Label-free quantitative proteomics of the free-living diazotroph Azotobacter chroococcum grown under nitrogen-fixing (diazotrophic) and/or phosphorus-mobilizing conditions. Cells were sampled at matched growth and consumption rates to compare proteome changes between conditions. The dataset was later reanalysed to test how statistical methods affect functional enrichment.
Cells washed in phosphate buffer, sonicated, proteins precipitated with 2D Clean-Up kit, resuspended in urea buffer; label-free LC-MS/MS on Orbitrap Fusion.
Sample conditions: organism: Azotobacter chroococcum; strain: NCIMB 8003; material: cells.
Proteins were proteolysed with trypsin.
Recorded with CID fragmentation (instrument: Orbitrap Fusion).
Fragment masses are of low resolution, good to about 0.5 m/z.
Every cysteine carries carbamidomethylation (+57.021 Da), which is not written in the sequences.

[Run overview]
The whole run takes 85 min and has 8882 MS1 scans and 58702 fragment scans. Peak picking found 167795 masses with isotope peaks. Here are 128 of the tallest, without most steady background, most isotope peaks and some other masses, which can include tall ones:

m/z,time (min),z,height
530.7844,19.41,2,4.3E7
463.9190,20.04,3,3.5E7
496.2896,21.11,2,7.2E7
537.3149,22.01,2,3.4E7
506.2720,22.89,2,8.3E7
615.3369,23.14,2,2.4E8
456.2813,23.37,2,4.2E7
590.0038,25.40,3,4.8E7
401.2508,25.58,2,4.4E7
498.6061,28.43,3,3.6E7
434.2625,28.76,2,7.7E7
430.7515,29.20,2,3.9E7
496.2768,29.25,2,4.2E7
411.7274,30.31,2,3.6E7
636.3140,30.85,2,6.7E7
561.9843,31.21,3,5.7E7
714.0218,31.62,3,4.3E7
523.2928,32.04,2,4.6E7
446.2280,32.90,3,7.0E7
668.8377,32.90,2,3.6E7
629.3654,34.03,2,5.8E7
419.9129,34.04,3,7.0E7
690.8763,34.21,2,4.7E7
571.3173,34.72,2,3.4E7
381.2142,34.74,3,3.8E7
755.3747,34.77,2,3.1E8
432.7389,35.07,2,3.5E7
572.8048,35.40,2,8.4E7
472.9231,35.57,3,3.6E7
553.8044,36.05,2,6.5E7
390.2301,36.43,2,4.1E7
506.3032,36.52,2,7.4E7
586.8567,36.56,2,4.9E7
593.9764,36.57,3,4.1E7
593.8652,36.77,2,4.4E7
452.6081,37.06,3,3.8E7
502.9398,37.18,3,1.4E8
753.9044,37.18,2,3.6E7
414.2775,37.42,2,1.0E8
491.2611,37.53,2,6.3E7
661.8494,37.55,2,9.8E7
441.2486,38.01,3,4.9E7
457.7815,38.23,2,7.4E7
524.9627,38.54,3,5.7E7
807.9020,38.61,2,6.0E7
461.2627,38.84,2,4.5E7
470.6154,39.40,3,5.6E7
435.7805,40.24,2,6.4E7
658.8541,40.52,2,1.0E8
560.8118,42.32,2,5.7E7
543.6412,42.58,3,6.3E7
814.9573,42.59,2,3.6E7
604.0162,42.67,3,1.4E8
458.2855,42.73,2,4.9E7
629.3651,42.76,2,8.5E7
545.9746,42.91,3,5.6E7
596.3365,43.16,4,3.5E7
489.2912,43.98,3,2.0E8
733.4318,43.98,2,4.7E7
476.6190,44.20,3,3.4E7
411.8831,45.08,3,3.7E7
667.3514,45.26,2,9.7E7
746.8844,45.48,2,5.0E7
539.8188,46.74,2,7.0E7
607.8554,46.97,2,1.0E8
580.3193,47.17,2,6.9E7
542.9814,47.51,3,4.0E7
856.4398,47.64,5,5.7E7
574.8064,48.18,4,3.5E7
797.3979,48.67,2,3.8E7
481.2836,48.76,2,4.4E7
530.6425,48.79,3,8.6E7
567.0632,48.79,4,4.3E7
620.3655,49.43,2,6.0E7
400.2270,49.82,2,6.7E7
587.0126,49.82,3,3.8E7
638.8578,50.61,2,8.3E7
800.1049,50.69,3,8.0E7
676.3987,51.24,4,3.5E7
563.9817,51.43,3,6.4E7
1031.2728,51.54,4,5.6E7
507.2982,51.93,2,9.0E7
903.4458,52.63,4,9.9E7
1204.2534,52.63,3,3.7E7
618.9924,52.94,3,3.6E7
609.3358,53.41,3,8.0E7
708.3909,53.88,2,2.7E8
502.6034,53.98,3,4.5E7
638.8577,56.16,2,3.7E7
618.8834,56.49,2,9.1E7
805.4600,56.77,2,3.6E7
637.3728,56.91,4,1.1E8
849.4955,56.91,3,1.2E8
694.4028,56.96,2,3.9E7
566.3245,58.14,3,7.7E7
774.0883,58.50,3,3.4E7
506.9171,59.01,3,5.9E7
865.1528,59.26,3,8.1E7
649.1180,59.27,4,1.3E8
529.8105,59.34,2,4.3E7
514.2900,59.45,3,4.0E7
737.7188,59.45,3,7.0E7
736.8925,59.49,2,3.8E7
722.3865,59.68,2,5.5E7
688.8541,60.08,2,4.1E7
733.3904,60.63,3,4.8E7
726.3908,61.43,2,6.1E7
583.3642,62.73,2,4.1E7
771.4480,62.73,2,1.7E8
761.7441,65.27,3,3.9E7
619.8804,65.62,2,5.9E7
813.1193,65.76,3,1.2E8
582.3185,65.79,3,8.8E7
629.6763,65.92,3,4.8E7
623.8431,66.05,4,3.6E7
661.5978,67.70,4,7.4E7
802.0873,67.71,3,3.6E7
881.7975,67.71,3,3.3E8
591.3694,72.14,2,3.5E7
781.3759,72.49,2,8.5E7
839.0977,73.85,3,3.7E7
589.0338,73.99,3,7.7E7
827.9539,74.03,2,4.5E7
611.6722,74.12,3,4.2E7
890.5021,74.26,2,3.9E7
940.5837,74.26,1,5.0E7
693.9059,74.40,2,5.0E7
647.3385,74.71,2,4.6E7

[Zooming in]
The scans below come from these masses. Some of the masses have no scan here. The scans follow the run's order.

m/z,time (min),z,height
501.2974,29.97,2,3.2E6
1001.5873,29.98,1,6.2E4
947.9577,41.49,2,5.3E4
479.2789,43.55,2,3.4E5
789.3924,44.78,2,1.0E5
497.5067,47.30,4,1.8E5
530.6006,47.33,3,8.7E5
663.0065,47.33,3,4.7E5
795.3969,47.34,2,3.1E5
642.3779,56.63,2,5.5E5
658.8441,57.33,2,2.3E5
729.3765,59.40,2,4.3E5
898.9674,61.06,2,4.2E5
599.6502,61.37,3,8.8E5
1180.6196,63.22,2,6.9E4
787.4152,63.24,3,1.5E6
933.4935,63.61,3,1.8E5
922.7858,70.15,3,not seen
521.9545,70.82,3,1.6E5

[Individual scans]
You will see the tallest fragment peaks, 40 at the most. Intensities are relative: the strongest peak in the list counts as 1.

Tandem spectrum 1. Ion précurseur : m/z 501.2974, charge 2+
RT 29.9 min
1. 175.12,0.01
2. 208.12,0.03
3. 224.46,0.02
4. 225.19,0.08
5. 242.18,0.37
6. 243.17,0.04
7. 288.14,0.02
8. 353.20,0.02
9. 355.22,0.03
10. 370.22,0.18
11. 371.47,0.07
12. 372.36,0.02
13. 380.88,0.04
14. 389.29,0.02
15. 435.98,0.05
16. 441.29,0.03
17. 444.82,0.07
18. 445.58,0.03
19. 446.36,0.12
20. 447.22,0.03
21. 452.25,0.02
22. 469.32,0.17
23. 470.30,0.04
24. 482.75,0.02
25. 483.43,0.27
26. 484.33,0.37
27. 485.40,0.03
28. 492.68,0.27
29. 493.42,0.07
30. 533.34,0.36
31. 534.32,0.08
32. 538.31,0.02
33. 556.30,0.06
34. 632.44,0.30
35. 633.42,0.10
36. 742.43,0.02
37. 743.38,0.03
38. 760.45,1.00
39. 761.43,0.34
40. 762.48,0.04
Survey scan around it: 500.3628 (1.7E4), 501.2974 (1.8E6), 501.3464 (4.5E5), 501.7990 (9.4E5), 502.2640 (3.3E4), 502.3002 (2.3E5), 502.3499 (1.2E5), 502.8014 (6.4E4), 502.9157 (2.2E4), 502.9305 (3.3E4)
Matches:
1. LQQVSGTIR - 0.99
Assignments:
- y1+, 175.12
- b2-NH3+, 225.19
- b2+, 242.18
- y2+, 288.14
- b3-NH3+, 353.20
- b3+, 370.22
- y7++, 380.88
- y3+, 389.29
- a4+, 441.29
- y8++, 444.82
- y4+, 446.36
- y4+ iso1, 447.22
- b4-NH3+, 452.25
- b4+, 469.32
- b4+ iso1, 470.30
- y5+, 533.34
- y5+ iso1, 534.32
- b5-H2O+, 538.31
- b5+, 556.30
- y6+, 632.44
- y6+ iso1, 633.42
- y7-H2O+, 742.43
- y7-NH3+, 743.38
- y7+, 760.45
- y7+ iso1, 761.43

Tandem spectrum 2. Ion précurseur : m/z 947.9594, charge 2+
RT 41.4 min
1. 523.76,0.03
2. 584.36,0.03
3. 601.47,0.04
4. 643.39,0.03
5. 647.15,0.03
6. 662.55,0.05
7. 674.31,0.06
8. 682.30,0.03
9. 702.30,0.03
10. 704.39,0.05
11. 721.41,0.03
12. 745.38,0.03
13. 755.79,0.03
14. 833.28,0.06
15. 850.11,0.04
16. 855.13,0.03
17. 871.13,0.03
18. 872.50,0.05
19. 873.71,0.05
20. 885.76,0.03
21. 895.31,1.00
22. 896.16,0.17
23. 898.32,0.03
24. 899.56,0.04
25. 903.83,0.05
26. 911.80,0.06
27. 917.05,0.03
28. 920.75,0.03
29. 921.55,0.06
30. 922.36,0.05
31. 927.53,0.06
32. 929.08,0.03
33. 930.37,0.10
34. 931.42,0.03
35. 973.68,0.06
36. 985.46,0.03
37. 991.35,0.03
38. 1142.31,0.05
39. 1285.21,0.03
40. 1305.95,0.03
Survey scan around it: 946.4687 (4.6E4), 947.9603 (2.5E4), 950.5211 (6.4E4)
Matches: no confident match

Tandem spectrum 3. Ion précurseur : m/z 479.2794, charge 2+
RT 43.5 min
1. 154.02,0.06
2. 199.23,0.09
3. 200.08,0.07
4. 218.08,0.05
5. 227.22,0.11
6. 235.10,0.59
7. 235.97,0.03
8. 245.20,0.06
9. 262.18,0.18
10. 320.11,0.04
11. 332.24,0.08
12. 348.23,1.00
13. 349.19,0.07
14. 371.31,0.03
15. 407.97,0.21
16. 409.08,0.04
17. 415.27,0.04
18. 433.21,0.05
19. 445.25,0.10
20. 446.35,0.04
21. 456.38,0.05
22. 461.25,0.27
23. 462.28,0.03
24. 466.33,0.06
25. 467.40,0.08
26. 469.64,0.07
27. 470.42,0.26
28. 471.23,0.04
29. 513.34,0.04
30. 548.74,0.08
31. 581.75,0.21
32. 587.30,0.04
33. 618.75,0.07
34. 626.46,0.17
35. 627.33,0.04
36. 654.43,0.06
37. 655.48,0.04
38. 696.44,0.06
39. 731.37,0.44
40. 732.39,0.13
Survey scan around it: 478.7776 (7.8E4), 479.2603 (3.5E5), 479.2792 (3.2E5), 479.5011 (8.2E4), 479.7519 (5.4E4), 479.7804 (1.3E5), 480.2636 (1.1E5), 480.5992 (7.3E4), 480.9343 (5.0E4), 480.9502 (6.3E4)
Matches:
1. LLGSLPDSR - 0.50
2. anything else - 0.50
Assignments:
- a2+, 199.23
- b2+, 227.22
- y2-NH3+, 245.20
- y2+, 262.18
- b4+, 371.31
- b5-H2O+, 466.33
- precursor-H2O++, 470.42
- y5+, 587.30
- b7+, 696.44
- y7+, 731.37
- y7+ iso1, 732.39

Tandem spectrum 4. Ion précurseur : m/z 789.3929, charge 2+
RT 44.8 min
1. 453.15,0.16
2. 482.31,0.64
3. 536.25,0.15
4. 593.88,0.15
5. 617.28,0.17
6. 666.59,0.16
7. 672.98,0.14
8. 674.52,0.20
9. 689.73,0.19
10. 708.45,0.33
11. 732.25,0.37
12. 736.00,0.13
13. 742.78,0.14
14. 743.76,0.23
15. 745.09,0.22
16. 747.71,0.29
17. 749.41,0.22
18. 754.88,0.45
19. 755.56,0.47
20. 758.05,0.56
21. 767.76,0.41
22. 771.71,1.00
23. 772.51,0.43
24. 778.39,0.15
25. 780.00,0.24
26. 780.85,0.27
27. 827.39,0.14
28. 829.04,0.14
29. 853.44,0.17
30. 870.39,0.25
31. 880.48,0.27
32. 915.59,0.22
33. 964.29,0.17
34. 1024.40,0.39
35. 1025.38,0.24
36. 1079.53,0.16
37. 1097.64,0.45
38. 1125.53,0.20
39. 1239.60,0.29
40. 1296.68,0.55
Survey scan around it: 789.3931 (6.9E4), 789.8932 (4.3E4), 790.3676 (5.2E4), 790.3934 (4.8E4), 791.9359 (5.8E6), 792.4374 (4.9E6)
Matches:
1. PAIGNTGSGDTAFVDR - 0.99
Assignments:
- b5+, 453.15
- y4+ or b6-H2O+, 536.25
- y6+, 708.45
- b9+, 755.56
- b10-NH3+, 853.44
- b10+, 870.39
- y8+, 880.48
- y10+, 1024.40
- y10+ iso1, 1025.38
- y11+, 1125.53
- y12+, 1239.60
- y13+, 1296.68

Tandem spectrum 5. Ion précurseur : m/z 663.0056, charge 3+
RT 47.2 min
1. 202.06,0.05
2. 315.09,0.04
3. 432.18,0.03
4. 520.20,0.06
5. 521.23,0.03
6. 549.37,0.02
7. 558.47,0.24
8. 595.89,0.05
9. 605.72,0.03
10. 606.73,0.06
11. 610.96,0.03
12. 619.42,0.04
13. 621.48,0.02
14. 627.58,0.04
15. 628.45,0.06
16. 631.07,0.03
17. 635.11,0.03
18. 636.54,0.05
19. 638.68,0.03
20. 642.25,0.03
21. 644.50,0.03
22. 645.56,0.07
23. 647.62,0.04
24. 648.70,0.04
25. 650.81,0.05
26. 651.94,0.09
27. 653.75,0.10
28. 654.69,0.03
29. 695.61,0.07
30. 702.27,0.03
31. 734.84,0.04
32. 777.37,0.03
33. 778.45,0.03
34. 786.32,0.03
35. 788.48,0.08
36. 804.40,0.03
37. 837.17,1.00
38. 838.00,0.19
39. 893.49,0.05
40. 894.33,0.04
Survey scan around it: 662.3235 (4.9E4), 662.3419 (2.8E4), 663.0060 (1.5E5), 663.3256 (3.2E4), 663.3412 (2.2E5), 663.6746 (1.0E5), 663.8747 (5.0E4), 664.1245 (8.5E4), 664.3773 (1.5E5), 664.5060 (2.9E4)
Matches:
1. SNIPADLRYTASHEWAR - 0.90
Assignments:
- b2+, 202.06
- b3+, 315.09
- y3+, 432.18
- y14+++, 558.47
- b12++, 645.56
- y13++, 788.48
- y14++, 837.17
- y15++, 893.49

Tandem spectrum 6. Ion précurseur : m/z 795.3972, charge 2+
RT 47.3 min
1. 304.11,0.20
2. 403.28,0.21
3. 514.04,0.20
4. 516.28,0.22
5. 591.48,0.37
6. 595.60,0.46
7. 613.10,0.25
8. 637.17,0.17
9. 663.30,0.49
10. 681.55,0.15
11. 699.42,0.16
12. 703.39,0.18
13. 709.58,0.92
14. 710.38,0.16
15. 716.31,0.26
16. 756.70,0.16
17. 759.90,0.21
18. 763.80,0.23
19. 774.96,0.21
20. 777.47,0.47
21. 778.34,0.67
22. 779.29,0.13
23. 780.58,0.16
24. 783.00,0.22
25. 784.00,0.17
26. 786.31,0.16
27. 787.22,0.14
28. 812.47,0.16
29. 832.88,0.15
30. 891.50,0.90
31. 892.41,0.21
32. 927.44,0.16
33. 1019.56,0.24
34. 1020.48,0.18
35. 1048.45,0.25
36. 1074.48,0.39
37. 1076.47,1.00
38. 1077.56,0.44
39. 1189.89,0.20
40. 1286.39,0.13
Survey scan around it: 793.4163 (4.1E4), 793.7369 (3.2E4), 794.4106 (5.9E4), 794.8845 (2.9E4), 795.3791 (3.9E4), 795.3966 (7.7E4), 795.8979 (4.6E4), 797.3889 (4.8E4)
Matches:
1. GDLDLGKLDTEEER - 0.99
Assignments:
- y2+, 304.11
- b5+, 514.04
- y10++, 595.60
- y5+, 663.30
- b7+, 699.42
- y12++, 709.58
- y6+, 778.34
- y6+ iso1, 779.29
- precursor-H2O++, 786.31
- b8+, 812.47
- y7+, 891.50
- y7+ iso1, 892.41
- b9+, 927.44
- y8+, 1019.56
- y8+ iso1, 1020.48
- y9+, 1076.47
- y9+ iso1, 1077.56

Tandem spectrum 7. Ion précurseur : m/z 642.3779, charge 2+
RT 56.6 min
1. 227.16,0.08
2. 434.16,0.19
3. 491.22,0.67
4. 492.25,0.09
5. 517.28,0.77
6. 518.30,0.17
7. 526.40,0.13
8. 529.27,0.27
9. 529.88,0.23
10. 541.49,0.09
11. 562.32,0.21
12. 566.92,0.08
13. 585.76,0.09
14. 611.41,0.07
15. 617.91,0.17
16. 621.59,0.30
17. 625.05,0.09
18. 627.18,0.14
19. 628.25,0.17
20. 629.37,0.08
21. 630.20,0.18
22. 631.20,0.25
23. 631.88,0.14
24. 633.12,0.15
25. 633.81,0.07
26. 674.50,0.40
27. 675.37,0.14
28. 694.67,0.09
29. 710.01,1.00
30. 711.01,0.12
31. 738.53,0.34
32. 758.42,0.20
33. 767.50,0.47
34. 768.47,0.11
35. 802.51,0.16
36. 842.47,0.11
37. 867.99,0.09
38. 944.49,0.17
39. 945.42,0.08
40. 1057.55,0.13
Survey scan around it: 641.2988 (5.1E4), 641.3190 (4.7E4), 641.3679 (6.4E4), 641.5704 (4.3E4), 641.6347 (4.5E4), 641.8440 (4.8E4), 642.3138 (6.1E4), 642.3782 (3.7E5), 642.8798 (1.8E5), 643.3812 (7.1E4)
Matches:
1. LLLGELQPTSGR - 0.90
Assignments:
- b2+, 227.16
- y5+, 517.28
- y5+ iso1, 518.30
- b5+, 526.40
- y10++, 529.27
- y11++, 585.76
- a6+, 611.41
- y7+, 758.42
- b7+, 767.50
- b7+ iso1, 768.47
- y9+, 944.49
- y9+ iso1, 945.42
- y10+, 1057.55

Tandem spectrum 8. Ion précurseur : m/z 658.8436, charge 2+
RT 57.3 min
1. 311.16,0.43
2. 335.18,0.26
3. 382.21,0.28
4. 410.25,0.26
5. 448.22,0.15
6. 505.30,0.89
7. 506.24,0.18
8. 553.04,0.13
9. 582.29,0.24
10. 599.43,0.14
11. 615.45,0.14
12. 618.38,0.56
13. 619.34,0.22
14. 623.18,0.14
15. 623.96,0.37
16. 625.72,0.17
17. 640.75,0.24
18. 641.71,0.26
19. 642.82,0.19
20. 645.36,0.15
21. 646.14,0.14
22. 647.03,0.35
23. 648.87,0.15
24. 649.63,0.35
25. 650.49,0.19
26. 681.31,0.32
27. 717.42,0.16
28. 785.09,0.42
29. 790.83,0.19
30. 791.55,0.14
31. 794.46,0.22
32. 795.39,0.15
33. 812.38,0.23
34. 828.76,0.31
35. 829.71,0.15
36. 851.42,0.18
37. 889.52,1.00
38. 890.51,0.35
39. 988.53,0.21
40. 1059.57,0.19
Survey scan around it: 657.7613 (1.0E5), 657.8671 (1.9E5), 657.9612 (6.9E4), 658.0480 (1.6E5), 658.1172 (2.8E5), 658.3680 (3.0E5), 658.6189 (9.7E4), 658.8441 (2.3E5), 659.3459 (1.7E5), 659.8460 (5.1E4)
Matches:
1. EQAVGDVLGLCR - 0.99
Assignments:
- b3-H2O+, 311.16
- y2+, 335.18
- b4-H2O+, 410.25
- y3+, 448.22
- y4+, 505.30
- y4+ iso1, 506.24
- b6-H2O+, 582.29
- y5+, 618.38
- y5+ iso1, 619.34
- precursor-H2O++, 649.63
- b7-H2O+, 681.31
- y6+, 717.42
- b8-H2O+, 794.46
- b8+, 812.38
- b9-H2O+, 851.42
- y8+, 889.52
- y8+ iso1, 890.51
- y9+, 988.53
- y10+, 1059.57

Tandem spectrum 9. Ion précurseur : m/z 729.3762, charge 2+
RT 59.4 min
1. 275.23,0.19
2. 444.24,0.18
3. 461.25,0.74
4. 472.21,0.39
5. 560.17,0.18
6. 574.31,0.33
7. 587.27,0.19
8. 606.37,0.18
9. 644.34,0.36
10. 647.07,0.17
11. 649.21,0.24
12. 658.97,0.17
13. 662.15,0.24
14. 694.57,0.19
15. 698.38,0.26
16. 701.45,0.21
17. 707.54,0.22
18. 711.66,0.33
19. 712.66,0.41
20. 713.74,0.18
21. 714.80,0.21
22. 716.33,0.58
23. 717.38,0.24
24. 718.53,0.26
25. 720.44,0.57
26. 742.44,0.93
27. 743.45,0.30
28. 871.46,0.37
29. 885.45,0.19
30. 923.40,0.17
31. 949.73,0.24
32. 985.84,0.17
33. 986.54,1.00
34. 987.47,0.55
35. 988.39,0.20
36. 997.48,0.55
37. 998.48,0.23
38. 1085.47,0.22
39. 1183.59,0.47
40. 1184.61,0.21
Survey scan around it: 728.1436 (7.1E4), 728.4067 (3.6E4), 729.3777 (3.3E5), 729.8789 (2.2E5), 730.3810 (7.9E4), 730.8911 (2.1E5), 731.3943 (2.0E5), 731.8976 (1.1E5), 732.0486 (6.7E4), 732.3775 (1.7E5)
Matches:
1. GLSDVDEPALWQK - 0.99
Assignments:
- y2+, 275.23
- a5+ or y3-NH3+, 444.24
- y3+, 461.25
- b5+, 472.21
- y4+, 574.31
- b6+, 587.27
- y11++, 644.34
- b7-H2O+, 698.38
- b7+, 716.33
- b7+ iso1, 717.38
- precursor-H2O++, 720.44
- y6+, 742.44
- y6+ iso1, 743.45
- y7+, 871.46
- y8+, 986.54
- y8+ iso1, 987.47
- b10+, 997.48
- b10+ iso1, 998.48
- y9+, 1085.47
- b11+, 1183.59
- b11+ iso1, 1184.61

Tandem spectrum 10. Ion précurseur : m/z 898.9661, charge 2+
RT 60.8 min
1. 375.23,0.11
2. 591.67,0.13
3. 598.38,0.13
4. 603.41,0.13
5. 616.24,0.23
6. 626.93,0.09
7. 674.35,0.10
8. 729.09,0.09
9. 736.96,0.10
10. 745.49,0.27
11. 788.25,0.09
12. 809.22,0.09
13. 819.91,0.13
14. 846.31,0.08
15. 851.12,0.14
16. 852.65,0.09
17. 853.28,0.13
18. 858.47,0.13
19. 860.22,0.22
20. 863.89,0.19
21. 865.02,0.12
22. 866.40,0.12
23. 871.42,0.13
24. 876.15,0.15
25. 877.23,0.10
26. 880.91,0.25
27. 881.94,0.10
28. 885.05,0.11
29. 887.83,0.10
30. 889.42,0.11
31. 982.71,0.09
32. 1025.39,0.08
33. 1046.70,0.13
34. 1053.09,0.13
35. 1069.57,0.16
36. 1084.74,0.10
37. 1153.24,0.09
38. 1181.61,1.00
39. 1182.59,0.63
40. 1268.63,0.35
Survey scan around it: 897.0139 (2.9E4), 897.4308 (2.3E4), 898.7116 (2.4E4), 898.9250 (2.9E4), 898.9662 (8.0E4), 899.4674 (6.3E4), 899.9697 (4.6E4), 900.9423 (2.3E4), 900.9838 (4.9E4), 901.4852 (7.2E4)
Matches:
1. SALEQSPPELAADIAER - 0.99
Assignments:
- y3+, 375.23
- y5+, 603.41
- b6+, 616.24
- y6+, 674.35
- y7+, 745.49
- y15++, 819.91
- y8+, 858.47
- y11+, 1181.61
- y11+ iso1, 1182.59
- y12+, 1268.63

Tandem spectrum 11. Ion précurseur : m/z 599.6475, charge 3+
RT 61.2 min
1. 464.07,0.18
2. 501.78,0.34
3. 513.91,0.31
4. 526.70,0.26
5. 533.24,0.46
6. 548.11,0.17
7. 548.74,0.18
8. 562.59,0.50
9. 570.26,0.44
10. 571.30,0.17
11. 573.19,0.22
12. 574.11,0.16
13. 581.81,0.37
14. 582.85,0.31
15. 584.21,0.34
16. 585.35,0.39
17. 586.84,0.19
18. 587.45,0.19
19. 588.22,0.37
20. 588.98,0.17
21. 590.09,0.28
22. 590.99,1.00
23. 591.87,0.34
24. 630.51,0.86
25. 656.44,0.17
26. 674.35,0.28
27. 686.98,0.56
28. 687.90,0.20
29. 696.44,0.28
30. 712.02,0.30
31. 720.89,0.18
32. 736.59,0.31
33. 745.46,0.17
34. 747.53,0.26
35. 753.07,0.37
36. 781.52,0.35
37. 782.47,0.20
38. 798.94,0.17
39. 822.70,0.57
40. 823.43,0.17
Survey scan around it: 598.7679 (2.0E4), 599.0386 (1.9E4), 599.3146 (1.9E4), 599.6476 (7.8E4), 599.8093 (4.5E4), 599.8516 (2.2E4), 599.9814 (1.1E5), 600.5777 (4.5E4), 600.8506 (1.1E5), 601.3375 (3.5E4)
Matches:
1. SALEQSPPELAADIAER - 0.60
2. anything else - 0.40
Assignments:
- b10++, 526.70
- b11++, 562.59
- y6+, 674.35
- b14++, 712.02
- y7+, 745.46
- b15++, 747.53

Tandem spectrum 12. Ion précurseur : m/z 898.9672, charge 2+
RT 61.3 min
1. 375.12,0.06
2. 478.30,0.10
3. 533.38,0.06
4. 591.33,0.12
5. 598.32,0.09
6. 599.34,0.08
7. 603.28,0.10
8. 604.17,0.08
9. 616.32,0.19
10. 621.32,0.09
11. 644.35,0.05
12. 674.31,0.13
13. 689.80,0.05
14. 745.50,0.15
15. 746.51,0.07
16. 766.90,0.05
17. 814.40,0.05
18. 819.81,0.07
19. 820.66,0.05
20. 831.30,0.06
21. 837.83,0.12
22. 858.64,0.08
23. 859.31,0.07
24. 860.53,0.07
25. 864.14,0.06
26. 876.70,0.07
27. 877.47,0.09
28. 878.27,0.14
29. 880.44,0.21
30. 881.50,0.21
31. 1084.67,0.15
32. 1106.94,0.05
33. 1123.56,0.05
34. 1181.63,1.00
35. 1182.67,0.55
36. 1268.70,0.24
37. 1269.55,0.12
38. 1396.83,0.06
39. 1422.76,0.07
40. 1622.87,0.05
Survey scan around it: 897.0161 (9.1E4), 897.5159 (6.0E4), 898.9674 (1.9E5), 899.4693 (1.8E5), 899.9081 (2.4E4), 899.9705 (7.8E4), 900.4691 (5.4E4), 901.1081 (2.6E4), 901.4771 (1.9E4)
Same precursor as scan 10. The peaks in common include scan 10's y3+, y5+, y6+, y7+, y8+, y11+, y12+ and y15++.
Matches:
1. SALEQSPPELAADIAER - 0.99
Assignments:
- y3+, 375.12
- y11++, 591.33
- b6-H2O+, 598.32
- y5+, 603.28
- b6+, 616.32
- y6+, 674.31
- y13-H2O++, 689.80
- y7+, 745.50
- y7+ iso1, 746.51
- y15++, 819.81
- y8+, 858.64
- y10+, 1084.67
- b11+, 1123.56
- y11+, 1181.63
- y11+ iso1, 1182.67
- y12+, 1268.70
- y12+ iso1, 1269.55
- y13+, 1396.83
- b14+, 1422.76
- b16+, 1622.87

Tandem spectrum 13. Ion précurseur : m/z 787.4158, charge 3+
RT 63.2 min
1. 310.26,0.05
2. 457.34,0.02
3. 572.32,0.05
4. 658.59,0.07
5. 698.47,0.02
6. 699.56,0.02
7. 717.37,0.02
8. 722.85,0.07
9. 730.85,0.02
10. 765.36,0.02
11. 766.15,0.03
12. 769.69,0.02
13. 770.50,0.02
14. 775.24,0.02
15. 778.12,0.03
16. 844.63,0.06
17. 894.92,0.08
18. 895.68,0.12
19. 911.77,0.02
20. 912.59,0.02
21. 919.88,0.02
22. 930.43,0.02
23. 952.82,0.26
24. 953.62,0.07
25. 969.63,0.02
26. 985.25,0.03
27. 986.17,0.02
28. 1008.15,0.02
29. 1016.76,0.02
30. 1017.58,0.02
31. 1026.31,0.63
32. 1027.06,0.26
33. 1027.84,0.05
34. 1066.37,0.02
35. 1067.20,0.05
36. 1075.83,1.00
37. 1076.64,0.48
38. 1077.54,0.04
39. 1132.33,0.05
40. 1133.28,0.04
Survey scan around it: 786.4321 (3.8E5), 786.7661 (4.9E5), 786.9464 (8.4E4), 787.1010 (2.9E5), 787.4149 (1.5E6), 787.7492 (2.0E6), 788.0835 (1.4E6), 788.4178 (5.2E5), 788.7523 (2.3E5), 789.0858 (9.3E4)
Matches:
1. PIVFDTDEQPRAETTLEALSK - 0.90
Assignments:
- b3+, 310.26
- b4+, 457.34
- b5+, 572.32
- y12++, 658.59
- y16++, 894.92
- y17++, 952.82
- y18++, 1026.31
- y19++, 1075.83
- y20++, 1132.33

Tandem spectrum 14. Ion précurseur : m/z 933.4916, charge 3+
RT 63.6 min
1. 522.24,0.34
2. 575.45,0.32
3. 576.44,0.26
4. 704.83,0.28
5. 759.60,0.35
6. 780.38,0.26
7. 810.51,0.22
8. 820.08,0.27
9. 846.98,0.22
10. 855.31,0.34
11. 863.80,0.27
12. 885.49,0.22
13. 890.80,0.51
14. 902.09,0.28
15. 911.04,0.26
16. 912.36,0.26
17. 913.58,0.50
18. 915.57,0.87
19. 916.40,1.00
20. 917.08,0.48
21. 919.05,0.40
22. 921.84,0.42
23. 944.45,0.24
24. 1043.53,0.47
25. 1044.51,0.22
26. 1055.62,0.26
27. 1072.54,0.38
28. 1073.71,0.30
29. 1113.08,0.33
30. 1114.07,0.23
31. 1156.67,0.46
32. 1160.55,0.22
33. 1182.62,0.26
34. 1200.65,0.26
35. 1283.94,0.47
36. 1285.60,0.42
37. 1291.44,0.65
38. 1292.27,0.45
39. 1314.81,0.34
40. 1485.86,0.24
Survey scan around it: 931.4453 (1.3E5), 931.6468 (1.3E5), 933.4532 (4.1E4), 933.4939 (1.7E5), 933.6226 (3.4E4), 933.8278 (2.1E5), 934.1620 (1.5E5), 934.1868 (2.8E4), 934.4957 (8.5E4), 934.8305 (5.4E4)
Matches:
1. ESREQATQIIEQANKQANAIIEDAK - 0.90
Assignments:
- b9++, 522.24
- y5+, 575.45
- b19+++, 704.83
- y7+, 759.60
- b15++, 863.80
- y24+++, 890.80
- b8-H2O+, 912.36
- b16-H2O++, 919.05
- y9+, 944.45
- b9+, 1043.53
- b9+ iso1, 1044.51
- y10-NH3+, 1055.62
- y10+, 1072.54
- y10+ iso1, 1073.71
- b10+, 1156.67
- b21-H2O++ or b21-NH3++, 1160.55
- y11-H2O+, 1182.62
- y11+, 1200.65
- b11+, 1285.60
- b23++, 1291.44
- y12+, 1314.81

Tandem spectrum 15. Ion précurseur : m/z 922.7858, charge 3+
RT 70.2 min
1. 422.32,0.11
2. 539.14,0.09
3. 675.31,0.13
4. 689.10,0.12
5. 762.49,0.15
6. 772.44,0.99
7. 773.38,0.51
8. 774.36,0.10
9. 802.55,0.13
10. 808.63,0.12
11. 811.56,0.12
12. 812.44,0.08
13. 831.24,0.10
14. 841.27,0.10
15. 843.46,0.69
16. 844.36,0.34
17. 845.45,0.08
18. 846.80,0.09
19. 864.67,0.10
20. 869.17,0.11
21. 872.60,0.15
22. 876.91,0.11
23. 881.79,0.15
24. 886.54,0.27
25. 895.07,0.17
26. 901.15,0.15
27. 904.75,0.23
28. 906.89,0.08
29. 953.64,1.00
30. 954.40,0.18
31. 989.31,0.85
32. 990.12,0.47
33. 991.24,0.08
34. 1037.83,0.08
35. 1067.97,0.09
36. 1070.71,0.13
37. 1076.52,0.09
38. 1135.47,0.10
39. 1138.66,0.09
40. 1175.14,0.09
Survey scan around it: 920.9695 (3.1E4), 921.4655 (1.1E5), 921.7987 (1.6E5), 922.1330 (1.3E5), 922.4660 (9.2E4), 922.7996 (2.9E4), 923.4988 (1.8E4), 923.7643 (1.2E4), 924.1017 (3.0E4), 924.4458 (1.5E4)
Matches:
1. IYAEIVGYGATSDGYDM[+15.9949]VAPSGEGAVR picked at isotope +2 - 0.60
2. anything else - 0.40
Assignments:
- y9++, 422.32
- y7+, 675.31
- y8+, 772.44
- y8+ iso1, 773.38
- y9+, 843.46
- y9+ iso1, 844.36
- y17++, 864.67
- b11+, 1138.66

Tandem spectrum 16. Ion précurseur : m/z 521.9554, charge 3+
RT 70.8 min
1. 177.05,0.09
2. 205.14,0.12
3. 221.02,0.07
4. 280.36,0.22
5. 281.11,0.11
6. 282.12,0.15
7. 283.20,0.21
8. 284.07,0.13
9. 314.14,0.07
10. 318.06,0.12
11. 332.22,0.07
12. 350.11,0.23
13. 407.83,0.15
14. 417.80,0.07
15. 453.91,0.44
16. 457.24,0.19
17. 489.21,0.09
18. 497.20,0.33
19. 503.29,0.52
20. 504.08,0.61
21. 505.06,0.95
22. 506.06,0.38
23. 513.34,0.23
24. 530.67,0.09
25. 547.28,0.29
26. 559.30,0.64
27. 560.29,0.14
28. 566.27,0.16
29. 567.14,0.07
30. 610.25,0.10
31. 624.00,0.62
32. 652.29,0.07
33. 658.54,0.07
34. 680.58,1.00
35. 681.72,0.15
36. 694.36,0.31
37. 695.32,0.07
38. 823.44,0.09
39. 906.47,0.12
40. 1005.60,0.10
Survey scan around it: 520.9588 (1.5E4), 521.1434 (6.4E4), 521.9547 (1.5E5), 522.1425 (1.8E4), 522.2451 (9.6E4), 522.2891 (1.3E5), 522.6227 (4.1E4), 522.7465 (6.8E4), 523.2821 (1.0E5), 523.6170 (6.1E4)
Matches:
1. GFLDAFVRVPGETR - 0.99
Assignments:
- a2+, 177.05
- b2+, 205.14
- y5++, 280.36
- b3+, 318.06
- y7++, 407.83
- b8++, 453.91
- y8++, 457.24
- b9++ or y13+++, 503.29
- b5+, 504.08
- y9++, 530.67
- y5+, 559.30
- y5+ iso1, 560.29
- y10++, 566.27
- y11++, 624.00
- y6+, 658.54
- y12++, 680.58
- b8+, 906.47
- b9+, 1005.60

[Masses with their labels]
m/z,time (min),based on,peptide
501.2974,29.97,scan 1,LQQVSGTIR
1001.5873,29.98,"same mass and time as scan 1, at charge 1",LQQVSGTIR
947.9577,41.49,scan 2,unknown
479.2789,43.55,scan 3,LLGSLPDSR (uncertain)
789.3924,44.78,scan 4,PAIGNTGSGDTAFVDR
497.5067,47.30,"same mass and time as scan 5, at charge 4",SNIPADLRYTASHEWAR
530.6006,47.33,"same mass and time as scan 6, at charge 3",GDLDLGKLDTEEER
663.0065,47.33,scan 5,SNIPADLRYTASHEWAR
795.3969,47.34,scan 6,GDLDLGKLDTEEER
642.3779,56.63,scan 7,LLLGELQPTSGR
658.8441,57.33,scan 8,EQAVGDVLGLCR
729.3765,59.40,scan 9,GLSDVDEPALWQK
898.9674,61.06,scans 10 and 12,SALEQSPPELAADIAER
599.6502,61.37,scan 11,SALEQSPPELAADIAER (uncertain)
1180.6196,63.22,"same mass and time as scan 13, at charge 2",PIVFDTDEQPRAETTLEALSK
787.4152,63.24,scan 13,PIVFDTDEQPRAETTLEALSK
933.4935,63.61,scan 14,ESREQATQIIEQANKQANAIIEDAK
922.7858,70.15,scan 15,IYAEIVGYGATSDGYDM[+15.9949]VAPSGEGAVR picked at isotope +2 (uncertain)
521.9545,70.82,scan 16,GFLDAFVRVPGETR